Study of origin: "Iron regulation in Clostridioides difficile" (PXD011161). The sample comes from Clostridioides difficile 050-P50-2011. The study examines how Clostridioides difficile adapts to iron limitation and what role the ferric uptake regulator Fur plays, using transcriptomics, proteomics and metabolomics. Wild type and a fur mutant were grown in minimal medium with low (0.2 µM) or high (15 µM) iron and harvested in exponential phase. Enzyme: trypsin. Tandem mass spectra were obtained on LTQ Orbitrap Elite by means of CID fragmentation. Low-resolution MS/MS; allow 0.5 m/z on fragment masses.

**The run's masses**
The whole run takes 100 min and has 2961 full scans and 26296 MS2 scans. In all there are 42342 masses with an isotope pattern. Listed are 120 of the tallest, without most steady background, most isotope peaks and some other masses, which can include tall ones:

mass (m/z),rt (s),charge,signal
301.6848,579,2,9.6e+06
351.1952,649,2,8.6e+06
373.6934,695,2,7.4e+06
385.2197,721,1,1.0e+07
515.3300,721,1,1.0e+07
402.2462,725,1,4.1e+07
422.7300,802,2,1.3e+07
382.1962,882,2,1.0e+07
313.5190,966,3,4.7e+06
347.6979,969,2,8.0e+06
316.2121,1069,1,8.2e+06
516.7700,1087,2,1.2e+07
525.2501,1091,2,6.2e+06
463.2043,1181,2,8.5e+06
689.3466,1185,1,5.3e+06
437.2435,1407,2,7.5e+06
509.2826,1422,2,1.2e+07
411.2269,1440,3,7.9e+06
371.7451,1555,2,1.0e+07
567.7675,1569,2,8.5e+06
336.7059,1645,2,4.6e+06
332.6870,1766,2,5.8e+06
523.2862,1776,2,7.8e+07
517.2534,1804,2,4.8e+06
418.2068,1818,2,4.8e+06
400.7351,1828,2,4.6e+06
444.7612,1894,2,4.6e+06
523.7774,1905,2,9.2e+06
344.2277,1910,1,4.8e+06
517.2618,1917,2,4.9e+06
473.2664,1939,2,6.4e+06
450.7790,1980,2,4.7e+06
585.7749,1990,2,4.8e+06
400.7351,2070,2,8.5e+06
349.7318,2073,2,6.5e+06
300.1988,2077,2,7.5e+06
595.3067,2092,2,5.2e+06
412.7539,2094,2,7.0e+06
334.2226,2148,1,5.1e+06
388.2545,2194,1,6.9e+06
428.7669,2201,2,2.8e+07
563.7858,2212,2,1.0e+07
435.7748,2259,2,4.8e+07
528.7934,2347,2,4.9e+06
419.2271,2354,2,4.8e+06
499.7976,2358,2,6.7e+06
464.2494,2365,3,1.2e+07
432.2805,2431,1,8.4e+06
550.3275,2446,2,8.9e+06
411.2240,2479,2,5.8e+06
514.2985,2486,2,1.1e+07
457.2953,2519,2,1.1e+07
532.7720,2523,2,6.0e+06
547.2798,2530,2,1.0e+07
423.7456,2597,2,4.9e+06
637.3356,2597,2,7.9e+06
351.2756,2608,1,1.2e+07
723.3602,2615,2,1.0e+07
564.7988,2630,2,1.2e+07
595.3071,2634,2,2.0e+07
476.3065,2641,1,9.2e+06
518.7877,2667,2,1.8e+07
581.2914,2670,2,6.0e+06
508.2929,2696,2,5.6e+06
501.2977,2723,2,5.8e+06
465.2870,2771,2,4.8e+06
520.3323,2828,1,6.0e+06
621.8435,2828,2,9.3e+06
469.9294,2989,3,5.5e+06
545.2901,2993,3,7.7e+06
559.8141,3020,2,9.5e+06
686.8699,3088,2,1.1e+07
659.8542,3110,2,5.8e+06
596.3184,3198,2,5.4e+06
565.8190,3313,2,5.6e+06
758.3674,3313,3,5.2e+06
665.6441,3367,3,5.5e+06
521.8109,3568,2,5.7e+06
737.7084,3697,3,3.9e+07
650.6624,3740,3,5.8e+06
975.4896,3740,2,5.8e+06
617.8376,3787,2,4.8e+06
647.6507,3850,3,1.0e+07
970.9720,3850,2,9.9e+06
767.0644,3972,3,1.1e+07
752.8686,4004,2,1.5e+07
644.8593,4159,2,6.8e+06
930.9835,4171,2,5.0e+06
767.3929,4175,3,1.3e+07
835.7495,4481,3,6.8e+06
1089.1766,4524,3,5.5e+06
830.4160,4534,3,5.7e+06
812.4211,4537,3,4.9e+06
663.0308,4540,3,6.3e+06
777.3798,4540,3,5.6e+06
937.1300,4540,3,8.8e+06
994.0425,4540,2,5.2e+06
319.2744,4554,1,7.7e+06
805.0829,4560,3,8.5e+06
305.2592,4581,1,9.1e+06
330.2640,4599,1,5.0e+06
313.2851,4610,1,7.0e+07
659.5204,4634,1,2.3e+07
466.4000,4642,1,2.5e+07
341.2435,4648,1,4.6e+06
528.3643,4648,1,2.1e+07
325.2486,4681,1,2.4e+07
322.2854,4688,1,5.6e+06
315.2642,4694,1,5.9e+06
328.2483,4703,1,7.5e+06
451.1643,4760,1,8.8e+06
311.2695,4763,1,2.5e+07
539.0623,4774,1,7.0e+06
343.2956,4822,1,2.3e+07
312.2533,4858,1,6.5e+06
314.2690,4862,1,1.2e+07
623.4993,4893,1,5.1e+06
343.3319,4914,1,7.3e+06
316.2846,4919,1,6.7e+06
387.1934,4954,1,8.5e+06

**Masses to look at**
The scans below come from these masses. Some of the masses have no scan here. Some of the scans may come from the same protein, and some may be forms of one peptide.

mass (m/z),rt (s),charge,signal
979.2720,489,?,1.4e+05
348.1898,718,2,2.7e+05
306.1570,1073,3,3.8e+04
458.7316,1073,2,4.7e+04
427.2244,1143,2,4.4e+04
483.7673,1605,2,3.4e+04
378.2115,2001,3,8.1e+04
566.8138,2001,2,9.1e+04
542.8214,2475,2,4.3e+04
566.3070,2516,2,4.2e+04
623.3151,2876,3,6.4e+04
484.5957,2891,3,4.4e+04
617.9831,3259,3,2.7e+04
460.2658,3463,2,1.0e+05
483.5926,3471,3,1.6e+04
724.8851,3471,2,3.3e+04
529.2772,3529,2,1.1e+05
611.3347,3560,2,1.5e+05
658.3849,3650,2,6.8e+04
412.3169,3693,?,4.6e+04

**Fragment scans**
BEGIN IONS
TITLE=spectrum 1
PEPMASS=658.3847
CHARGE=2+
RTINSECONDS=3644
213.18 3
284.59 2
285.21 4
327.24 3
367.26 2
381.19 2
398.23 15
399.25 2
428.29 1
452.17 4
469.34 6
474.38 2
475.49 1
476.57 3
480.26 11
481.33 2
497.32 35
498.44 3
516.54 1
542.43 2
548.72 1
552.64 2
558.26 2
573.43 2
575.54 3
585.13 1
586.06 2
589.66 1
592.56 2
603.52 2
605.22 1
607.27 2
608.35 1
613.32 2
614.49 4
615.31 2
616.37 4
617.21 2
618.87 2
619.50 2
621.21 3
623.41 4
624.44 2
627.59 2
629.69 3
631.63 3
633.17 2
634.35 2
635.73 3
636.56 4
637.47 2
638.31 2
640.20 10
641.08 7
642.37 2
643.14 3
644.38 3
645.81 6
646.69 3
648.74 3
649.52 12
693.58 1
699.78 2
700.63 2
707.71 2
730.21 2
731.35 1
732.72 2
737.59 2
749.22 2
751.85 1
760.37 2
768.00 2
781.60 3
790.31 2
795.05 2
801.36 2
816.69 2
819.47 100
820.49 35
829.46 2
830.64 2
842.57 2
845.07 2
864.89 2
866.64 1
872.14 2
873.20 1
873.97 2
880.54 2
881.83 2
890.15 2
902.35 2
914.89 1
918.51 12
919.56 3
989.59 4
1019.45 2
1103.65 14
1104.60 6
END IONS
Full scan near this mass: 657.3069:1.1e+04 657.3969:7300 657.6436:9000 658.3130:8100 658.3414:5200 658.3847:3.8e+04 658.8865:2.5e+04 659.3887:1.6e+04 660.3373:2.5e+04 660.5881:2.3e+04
Candidate: LVNAVPVFIDTK [0.99]
What each peak is:
ion	m/z
b2	213.18
b3	327.24
b4-NH3	381.19
b4	398.23
b4 isotope	399.25
a5	469.34
b5-NH3	480.26
b5-NH3 isotope	481.33
b5	497.32
b5 isotope	498.44
y5	623.41
y5 isotope	624.44
precursor-H2O++	649.52
y7	819.47
y7 isotope	820.49
y8	918.51
y8 isotope	919.56
y9	989.59
y10	1103.65
y10 isotope	1104.60

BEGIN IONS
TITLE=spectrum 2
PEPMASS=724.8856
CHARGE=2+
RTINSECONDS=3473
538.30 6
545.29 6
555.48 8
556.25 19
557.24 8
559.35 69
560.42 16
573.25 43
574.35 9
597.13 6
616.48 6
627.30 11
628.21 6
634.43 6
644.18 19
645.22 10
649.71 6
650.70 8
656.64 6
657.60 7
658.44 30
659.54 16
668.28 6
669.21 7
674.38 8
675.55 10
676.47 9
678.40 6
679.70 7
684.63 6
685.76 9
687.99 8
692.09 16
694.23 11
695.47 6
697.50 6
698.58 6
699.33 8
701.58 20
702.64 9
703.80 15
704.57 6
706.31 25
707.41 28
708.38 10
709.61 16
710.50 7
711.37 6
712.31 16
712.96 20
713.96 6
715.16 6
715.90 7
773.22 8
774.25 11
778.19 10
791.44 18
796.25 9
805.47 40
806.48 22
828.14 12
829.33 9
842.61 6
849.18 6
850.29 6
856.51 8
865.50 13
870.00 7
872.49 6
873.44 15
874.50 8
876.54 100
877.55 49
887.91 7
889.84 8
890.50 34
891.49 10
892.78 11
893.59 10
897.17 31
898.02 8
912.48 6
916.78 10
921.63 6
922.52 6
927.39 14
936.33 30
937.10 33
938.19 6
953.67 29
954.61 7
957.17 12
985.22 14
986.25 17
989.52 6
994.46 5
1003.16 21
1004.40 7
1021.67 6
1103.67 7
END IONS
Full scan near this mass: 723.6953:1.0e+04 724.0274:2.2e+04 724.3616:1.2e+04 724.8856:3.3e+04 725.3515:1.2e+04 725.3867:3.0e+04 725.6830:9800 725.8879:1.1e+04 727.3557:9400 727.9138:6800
Candidate: SEENIAFVPLTTK [0.99]
What each peak is:
ion	m/z
a5	545.29
b5-NH3	556.25
b5-NH3 isotope	557.24
y5	559.35
y5 isotope	560.42
b5	573.25
b5 isotope	574.35
b6-NH3	627.30
y6	658.44
y6 isotope	659.54
b7	791.44
y7	805.47
y7 isotope	806.48
b8-H2O	872.49
b8-NH3	873.44
b8-NH3 isotope	874.50
y8	876.54
y8 isotope	877.55
b8	890.50
b8 isotope	891.49
y9	989.52
y10	1103.67

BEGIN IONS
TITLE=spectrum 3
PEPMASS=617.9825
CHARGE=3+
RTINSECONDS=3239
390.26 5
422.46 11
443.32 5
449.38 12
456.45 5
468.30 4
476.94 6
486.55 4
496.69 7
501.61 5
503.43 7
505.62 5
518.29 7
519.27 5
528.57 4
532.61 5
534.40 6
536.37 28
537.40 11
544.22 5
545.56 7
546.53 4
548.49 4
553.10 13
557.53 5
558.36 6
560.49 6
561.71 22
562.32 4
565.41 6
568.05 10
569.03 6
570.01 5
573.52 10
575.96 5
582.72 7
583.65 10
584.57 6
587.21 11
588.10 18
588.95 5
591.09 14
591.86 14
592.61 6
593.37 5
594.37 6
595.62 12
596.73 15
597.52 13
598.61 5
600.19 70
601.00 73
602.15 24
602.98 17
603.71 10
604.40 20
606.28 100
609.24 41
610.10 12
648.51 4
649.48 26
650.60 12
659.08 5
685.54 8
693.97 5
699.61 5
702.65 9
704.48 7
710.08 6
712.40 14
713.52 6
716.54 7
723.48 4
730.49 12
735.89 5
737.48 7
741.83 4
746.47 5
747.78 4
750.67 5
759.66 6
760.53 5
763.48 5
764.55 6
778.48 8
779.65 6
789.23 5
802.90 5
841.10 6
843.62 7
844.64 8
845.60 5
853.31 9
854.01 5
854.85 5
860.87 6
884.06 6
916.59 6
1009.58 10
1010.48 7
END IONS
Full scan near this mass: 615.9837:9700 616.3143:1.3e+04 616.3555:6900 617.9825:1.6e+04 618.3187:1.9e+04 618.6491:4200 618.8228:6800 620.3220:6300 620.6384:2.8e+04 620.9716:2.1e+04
Candidate: EKDIMILGSSELSNSTK [0.99]
What each peak is:
ion	m/z
b7++	422.46
y4	449.38
y5	536.37
y5 isotope	537.40
y6	649.48
y6 isotope	650.60
b13++	702.65
b6-H2O	712.40
b6	730.49
y7	778.48
b7	843.62
b16-H2O++	844.64
y10	1009.58
y10 isotope	1010.48

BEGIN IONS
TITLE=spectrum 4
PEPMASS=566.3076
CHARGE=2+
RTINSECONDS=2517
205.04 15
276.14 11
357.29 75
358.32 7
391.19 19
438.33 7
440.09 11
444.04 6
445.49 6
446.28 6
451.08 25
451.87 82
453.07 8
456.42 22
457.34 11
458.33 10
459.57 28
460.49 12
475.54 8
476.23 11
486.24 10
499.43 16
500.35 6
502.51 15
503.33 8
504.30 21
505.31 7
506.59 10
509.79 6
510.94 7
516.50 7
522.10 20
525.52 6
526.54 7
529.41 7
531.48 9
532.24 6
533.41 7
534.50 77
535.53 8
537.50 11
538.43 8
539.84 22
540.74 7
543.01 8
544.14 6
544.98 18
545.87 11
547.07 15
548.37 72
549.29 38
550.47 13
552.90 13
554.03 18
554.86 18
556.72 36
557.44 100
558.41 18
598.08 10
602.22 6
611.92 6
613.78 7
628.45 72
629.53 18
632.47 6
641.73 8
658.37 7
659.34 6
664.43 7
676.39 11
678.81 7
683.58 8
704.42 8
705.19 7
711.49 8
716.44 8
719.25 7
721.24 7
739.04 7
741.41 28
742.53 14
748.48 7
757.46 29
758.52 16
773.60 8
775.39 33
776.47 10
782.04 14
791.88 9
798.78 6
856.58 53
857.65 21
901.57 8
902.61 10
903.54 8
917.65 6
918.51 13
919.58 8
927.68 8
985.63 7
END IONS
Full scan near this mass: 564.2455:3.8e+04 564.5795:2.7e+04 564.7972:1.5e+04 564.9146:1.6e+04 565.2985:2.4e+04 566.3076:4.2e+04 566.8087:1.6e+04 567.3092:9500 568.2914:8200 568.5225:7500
Candidate: M[Oxidation]GADIATVPLK [0.99]
What each peak is:
ion	m/z
b2	205.04
b3	276.14
y3	357.29
y3 isotope	358.32
b4	391.19
y4-H2O	438.33
y4	456.42
b5-H2O	486.24
b5	504.30
b5 isotope	505.31
y6	628.45
y6 isotope	629.53
b7-H2O	658.37
b7	676.39
y7	741.41
y7 isotope	742.53
b8-H2O	757.46
b8-H2O isotope	758.52
b8	775.39
b8 isotope	776.47
y8	856.58
y8 isotope	857.65
y9	927.68
b10	985.63

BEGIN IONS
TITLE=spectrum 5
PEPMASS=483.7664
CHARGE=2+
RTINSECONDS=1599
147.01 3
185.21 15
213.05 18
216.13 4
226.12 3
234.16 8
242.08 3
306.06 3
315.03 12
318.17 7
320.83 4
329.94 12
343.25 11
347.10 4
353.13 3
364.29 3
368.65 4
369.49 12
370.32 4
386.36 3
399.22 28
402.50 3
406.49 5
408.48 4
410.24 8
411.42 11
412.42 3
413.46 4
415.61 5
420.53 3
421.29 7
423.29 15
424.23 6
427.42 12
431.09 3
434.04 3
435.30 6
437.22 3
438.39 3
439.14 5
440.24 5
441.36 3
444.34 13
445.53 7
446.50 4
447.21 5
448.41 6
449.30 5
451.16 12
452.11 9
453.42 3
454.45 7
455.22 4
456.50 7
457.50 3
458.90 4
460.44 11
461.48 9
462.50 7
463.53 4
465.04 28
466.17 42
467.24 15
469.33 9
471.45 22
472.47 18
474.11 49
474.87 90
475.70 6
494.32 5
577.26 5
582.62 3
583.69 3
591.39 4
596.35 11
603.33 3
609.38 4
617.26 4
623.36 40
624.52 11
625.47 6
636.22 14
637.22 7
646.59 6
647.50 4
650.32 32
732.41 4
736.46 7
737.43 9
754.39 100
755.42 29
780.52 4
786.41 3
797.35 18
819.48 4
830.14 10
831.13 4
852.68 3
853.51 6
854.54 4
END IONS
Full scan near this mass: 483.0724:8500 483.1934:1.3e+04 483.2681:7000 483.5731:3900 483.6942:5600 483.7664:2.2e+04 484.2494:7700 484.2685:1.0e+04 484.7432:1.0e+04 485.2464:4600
Candidate: IVGTFQSSK [0.85]; else another sequence or form [0.15]
What each peak is:
ion	m/z
y1	147.01
a2	185.21
b2	213.05
y2	234.16
a4	343.25
y8++	427.42
precursor-H2O++	474.87
y5	596.35
y7-NH3	737.43
y7	754.39
y7 isotope	755.42
y8	853.51

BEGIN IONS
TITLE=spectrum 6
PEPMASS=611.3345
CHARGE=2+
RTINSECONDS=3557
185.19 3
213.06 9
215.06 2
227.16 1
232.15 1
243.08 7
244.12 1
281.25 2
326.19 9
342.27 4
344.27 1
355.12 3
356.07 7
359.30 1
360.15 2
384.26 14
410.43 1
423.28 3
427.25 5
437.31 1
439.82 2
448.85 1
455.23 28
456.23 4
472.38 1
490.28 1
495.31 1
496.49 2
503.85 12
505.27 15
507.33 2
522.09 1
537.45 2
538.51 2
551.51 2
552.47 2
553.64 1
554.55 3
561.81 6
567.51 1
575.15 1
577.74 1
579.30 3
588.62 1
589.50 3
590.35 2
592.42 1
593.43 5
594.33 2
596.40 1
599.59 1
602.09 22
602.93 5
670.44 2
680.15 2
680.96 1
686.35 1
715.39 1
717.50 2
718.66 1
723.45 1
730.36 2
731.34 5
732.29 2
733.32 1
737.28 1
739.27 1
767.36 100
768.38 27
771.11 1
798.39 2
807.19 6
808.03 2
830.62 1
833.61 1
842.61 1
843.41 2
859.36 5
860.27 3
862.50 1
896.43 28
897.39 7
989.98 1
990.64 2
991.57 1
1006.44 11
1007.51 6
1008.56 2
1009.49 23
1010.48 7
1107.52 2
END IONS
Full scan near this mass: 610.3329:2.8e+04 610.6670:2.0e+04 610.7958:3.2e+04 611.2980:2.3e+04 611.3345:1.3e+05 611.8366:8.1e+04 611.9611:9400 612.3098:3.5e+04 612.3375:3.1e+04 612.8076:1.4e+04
Candidate: VLLEPYFQGR [0.99]
What each peak is:
ion	m/z
a2	185.19
b2	213.06
b3	326.19
y6++	384.26
a4	427.25
b4	455.23
b4 isotope	456.23
y8++	505.27
y9++	561.81
precursor-H2O++	602.09
y5	670.44
y6	767.36
y6 isotope	768.38
y7	896.43
y7 isotope	897.39
y8	1009.49
y8 isotope	1010.48

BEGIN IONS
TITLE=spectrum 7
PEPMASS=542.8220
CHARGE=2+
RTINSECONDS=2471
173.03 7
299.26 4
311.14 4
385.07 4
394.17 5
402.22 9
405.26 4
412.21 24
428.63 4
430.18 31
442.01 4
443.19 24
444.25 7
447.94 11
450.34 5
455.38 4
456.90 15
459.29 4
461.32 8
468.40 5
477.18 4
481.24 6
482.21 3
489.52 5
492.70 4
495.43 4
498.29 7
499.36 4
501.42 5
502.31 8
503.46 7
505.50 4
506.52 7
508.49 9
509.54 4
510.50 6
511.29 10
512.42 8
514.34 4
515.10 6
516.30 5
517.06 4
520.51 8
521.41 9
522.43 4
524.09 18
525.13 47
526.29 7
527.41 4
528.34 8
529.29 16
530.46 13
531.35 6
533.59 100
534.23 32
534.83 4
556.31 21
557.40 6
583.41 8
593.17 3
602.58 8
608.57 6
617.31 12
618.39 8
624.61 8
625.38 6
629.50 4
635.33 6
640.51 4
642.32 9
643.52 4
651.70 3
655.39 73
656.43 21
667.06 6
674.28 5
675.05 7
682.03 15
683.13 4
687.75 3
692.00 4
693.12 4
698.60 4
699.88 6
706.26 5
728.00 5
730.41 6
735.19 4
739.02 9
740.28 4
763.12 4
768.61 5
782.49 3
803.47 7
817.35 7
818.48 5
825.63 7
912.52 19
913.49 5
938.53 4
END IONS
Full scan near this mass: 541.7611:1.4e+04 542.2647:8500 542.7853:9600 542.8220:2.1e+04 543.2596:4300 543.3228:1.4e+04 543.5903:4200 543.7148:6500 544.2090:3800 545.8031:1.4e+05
Candidate: TASGIVLPGAAK [0.99]
What each peak is:
ion	m/z
b2	173.03
a5	402.22
b5-H2O	412.21
b5	430.18
y5	443.19
y5 isotope	444.25
y10-H2O++	447.94
y10++	456.90
b6-H2O	511.29
b6	529.29
precursor-H2O++	533.59
y6	556.31
y6 isotope	557.40
b7	642.32
y7	655.39
y7 isotope	656.43
y10	912.52
y10 isotope	913.49
b11	938.53

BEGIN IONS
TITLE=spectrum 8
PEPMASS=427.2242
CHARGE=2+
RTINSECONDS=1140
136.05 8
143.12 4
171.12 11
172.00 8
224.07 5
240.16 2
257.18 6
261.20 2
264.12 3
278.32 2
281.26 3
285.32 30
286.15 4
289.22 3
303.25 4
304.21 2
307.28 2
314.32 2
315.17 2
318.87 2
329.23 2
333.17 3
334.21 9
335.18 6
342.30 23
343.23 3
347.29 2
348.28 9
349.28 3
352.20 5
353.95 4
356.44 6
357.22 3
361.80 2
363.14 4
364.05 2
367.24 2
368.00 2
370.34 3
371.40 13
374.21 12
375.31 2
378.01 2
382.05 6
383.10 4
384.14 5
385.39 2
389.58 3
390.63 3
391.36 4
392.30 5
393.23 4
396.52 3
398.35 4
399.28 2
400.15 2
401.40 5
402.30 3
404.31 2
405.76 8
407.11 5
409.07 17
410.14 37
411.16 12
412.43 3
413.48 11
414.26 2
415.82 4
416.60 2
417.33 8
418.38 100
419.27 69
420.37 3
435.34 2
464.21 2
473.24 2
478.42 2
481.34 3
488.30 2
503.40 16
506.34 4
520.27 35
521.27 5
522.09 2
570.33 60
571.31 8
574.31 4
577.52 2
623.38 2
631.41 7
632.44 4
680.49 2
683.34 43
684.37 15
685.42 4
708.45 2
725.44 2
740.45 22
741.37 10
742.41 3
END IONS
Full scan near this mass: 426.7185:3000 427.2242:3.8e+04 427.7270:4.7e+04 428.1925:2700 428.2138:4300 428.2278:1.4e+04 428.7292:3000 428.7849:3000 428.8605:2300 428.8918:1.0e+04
Candidate: LGYTASNK [0.99]
What each peak is:
ion	m/z
immonium Y	136.05
a2	143.12
b2	171.12
y2	261.20
b3	334.21
y6++	342.30
y3	348.28
b4-H2O	417.33
precursor-H2O++	418.38
y4	419.27
y4 isotope	420.37
b4	435.34
b5	506.34
y5	520.27
y5 isotope	521.27
y6	683.34
y6 isotope	684.37
y7	740.45
y7 isotope	741.37

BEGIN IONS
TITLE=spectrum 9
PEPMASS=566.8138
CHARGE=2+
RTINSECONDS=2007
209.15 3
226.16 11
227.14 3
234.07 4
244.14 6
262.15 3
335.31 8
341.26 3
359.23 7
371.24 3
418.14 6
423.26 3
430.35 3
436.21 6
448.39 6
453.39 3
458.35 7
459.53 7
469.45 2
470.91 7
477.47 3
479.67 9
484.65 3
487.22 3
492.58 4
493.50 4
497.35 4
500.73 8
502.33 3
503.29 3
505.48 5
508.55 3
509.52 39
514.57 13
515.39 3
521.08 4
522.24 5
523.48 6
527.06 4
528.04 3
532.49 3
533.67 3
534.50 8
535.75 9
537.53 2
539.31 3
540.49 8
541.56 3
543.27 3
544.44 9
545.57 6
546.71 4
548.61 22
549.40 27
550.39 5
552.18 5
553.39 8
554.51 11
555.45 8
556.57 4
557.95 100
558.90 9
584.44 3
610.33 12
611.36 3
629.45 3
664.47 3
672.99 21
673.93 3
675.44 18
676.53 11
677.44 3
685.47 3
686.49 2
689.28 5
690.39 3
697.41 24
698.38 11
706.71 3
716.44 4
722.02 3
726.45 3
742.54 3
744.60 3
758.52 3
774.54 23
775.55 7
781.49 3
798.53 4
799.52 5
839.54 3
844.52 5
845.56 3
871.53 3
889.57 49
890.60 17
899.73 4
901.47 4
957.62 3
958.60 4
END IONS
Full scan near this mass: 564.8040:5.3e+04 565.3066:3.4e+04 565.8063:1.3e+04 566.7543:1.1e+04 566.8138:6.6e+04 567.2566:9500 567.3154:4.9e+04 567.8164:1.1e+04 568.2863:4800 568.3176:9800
Candidate: DKDVNLLTSK [0.99]
What each peak is:
ion	m/z
b2-H2O	226.16
b2	244.14
y3	335.31
b3-H2O	341.26
b3	359.23
y4	448.39
b4	458.35
y9++	509.52
y5-NH3 or a5	544.44
precursor-H2O++	557.95
y6	675.44
b6	685.47
y7	774.54
y7 isotope	775.55
b7-NH3	781.49
b7	798.53
y8	889.57
y8 isotope	890.60

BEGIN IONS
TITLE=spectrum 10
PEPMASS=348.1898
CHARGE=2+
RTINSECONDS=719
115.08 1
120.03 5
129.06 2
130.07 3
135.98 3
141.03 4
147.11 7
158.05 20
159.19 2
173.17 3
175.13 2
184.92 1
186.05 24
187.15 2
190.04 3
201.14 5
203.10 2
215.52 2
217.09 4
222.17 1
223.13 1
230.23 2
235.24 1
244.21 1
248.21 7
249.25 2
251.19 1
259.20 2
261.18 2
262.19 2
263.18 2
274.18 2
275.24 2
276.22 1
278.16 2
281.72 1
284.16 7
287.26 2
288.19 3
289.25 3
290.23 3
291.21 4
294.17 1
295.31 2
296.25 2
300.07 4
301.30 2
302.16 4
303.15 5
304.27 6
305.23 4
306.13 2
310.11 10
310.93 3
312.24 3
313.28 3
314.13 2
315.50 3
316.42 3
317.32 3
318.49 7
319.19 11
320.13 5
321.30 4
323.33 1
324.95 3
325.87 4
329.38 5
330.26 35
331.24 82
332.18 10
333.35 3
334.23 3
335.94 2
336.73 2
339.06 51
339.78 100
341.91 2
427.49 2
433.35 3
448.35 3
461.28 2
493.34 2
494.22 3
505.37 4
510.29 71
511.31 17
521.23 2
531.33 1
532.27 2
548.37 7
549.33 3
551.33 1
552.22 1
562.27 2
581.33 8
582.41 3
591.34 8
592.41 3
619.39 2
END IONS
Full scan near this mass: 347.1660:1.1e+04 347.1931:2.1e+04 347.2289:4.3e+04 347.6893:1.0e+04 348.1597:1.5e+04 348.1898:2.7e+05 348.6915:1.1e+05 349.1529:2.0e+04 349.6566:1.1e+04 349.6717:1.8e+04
Candidate: GGAYVTK [0.45]; else another sequence or form [0.55]
What each peak is:
ion	m/z
y1-H2O	129.06
y1-NH3	130.07
immonium Y	135.98
y1	147.11
a3	158.05
b3	186.05
y2	248.21
precursor-H2O++	339.06
y4	510.29
y4 isotope	511.31
y5	581.33
y5 isotope	582.41

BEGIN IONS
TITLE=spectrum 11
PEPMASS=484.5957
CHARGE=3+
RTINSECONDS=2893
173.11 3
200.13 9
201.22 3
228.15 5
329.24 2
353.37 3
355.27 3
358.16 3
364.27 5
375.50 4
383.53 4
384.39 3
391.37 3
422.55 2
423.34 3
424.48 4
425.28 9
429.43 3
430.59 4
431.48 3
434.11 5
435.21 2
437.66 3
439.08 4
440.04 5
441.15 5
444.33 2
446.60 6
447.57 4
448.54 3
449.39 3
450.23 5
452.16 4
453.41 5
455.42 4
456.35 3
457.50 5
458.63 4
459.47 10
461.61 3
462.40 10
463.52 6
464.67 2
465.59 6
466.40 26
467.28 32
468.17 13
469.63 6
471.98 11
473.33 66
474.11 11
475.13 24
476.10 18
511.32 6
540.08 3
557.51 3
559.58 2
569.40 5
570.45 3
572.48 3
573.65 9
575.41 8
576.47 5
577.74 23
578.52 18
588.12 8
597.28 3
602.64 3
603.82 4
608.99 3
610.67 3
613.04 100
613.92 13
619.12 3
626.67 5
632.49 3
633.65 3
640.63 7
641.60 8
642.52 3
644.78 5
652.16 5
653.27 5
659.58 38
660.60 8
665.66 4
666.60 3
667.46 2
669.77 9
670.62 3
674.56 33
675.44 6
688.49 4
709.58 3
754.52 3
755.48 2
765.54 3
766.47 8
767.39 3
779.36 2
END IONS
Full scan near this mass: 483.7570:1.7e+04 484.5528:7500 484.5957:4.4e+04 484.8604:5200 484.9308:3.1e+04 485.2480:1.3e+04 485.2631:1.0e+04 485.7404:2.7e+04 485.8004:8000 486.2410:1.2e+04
Candidate: no peptide assigned

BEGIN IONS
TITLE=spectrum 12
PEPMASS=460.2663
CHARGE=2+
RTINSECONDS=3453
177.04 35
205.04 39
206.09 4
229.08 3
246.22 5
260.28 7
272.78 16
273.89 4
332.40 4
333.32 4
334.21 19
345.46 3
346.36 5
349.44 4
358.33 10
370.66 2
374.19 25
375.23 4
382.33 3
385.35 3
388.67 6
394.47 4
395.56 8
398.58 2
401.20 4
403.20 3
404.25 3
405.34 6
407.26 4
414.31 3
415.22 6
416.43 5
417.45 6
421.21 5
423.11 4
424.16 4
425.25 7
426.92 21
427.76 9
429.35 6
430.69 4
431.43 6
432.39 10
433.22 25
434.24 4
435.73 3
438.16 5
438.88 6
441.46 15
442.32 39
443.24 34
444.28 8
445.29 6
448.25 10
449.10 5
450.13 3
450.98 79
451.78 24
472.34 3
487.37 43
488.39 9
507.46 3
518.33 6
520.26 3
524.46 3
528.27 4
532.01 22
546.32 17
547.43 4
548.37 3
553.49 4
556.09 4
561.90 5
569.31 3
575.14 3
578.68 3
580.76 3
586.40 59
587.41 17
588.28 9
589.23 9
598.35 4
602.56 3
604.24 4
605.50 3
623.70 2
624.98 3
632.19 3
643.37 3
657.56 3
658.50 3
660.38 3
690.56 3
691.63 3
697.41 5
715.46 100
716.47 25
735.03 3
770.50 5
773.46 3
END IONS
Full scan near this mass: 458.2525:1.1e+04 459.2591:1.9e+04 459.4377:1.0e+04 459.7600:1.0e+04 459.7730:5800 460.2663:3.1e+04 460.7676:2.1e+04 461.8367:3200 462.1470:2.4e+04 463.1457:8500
Candidate: GFEVLNLK [0.99]
What each peak is:
ion	m/z
a2	177.04
b2	205.04
y2	260.28
b3	334.21
y6++	358.33
y3	374.19
y3 isotope	375.23
b4-H2O	415.22
b4	433.22
b4 isotope	434.24
precursor-H2O++	450.98
y4	487.37
y4 isotope	488.39
b5-H2O	528.27
b5	546.32
b5 isotope	547.43
y5	586.40
y5 isotope	587.41
b6-NH3	643.37
b6	660.38
y6-H2O	697.41
y6	715.46
y6 isotope	716.47
b7	773.46

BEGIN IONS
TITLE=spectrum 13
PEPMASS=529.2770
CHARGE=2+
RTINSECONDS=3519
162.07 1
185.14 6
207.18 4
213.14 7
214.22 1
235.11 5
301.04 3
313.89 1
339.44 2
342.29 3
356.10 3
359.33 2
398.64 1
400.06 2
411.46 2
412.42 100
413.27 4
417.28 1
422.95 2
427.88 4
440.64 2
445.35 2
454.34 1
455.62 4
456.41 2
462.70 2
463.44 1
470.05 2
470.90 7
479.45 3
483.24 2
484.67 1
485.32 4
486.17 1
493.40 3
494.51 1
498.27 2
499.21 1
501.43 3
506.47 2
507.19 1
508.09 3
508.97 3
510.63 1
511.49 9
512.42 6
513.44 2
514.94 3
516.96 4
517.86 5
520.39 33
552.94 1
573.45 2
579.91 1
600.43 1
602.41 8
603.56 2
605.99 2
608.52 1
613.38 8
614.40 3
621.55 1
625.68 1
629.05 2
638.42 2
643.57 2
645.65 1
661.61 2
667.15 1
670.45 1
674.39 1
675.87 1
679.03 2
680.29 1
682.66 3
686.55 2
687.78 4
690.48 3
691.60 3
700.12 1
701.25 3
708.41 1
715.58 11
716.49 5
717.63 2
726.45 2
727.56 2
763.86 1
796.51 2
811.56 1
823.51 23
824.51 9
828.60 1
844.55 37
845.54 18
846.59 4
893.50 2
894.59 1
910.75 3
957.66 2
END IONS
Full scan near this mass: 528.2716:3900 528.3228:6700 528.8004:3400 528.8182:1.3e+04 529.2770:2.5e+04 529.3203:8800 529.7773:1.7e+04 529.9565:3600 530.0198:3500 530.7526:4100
Candidate: FSPIQFYR [0.95]
What each peak is:
ion	m/z
a2	207.18
b2	235.11
y6++	412.42
b4	445.35
y3	485.32
y3 isotope	486.17
precursor-H2O++	520.39
b5	573.45
y4	613.38
y4 isotope	614.40
y5	726.45
y6	823.51
y6 isotope	824.51
y7-NH3	893.50
y7-NH3 isotope	894.59

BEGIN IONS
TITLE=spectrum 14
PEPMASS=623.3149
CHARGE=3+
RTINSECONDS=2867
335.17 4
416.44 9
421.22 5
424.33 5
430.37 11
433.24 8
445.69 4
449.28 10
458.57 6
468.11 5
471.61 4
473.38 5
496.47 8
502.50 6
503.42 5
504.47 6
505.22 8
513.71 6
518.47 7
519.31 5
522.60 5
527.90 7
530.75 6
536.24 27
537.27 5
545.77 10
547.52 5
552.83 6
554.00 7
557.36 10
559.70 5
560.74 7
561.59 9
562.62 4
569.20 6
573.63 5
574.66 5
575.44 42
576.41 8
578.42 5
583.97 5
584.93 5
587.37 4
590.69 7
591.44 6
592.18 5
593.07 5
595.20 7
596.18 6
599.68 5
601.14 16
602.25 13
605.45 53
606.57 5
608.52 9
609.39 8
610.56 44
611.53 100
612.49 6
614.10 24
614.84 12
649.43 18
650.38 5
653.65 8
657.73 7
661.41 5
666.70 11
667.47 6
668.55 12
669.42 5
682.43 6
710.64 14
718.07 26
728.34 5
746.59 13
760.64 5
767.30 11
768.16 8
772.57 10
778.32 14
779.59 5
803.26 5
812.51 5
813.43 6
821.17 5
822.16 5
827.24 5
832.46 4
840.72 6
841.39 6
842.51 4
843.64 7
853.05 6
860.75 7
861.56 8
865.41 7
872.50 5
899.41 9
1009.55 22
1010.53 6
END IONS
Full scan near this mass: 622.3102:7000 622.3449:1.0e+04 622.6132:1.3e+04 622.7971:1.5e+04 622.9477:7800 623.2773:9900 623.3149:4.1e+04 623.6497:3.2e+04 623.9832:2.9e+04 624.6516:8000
Relative to scan 3, the neutral mass is about 16.00 Da heavier. The peaks in common include that scan's y4, y5, y6, y7 and y10. Moved by the same mass, divided by the ion's charge: scan 3's b6 to 746.59, b7++ to 430.37, b13++ to 710.64.
Candidate: EKDIM[Oxidation]ILGSSELSNSTK [0.99]
What each peak is:
ion	m/z
y3	335.17
b7++	430.37
y8++	433.24
y4	449.28
y5	536.24
y5 isotope	537.27
b10++	545.77
b11++	610.56
y6	649.43
y6 isotope	650.38
b12++	666.70
b13++	710.64
b6	746.59
b14++	767.30
y7	778.32
y8	865.41
y10	1009.55
y10 isotope	1010.53

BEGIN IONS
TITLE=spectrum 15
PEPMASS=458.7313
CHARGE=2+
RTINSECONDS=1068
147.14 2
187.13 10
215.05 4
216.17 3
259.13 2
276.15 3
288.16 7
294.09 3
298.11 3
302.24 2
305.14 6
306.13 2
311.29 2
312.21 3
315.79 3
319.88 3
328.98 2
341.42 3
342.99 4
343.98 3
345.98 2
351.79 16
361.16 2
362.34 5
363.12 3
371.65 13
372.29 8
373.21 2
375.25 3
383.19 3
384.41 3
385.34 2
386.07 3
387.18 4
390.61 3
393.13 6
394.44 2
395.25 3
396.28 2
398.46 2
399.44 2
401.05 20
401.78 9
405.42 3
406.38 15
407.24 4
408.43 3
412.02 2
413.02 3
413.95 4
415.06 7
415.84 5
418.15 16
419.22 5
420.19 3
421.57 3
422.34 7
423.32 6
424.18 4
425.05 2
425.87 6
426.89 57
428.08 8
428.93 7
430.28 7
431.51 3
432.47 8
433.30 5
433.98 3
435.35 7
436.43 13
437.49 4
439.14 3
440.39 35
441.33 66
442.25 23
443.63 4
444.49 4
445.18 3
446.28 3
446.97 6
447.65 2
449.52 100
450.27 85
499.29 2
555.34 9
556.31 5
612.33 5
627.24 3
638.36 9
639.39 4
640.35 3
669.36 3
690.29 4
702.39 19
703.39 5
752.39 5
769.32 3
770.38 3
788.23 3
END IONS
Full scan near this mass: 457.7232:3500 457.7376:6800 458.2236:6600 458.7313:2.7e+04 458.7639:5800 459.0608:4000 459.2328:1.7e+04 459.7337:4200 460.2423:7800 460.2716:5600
Candidate: DVM[Oxidation]HLGTK [0.99]
What each peak is:
ion	m/z
y1	147.14
a2	187.13
b2	215.05
y3	305.14
y6++	351.79
y4	418.15
y4 isotope	419.22
precursor-H2O++	449.52
b4	499.29
y5	555.34
y5 isotope	556.31
b5	612.33
b6	669.36
y6	702.39
y6 isotope	703.39
b7-H2O	752.39
b7	770.38

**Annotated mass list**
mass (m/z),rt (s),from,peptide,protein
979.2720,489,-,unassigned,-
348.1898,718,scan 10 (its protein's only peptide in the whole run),GGAYVTK (only a guess),"Uncharacterized protein (A0AB74R000), if the peptide is right (rests on one peptide)"
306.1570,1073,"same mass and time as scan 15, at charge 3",DVM[Oxidation]HLGTK,dltD
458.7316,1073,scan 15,DVM[Oxidation]HLGTK,dltD
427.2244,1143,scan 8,LGYTASNK,Aminotransferase (A0A9P3WV05)
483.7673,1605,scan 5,IVGTFQSSK,rnr
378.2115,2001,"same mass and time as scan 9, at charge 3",DKDVNLLTSK,dltD
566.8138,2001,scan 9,DKDVNLLTSK,dltD
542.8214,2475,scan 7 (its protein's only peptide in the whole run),TASGIVLPGAAK,groES (rests on one peptide)
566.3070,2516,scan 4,M[Oxidation]GADIATVPLK,tal
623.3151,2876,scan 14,EKDIM[Oxidation]ILGSSELSNSTK,dltD
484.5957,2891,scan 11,unassigned,-
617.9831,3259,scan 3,EKDIMILGSSELSNSTK,dltD
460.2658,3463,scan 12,GFEVLNLK,dltD
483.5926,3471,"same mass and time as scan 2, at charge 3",SEENIAFVPLTTK,cwp12
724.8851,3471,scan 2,SEENIAFVPLTTK,cwp12
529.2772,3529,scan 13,FSPIQFYR,dltD
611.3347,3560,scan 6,VLLEPYFQGR,dltD
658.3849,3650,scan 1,LVNAVPVFIDTK,Aminotransferase (A0A9P3WV05)
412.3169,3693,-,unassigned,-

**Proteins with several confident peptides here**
- Scans 1 and 8: 2 peptides of Aminotransferase (KRQ00_004023, A0A9P3WV05). These scans cover residues 132-143 and 244-251 of its 394 residues.
- Scans 3, 6, 9, 12, 13, 14 and 15: 6 peptides of Protein DltD (dltD, A0A9P3YS50). These scans cover residues 63-79, 148-155, 206-215, 290-299, 355-362 and 373-380 of its 396 residues.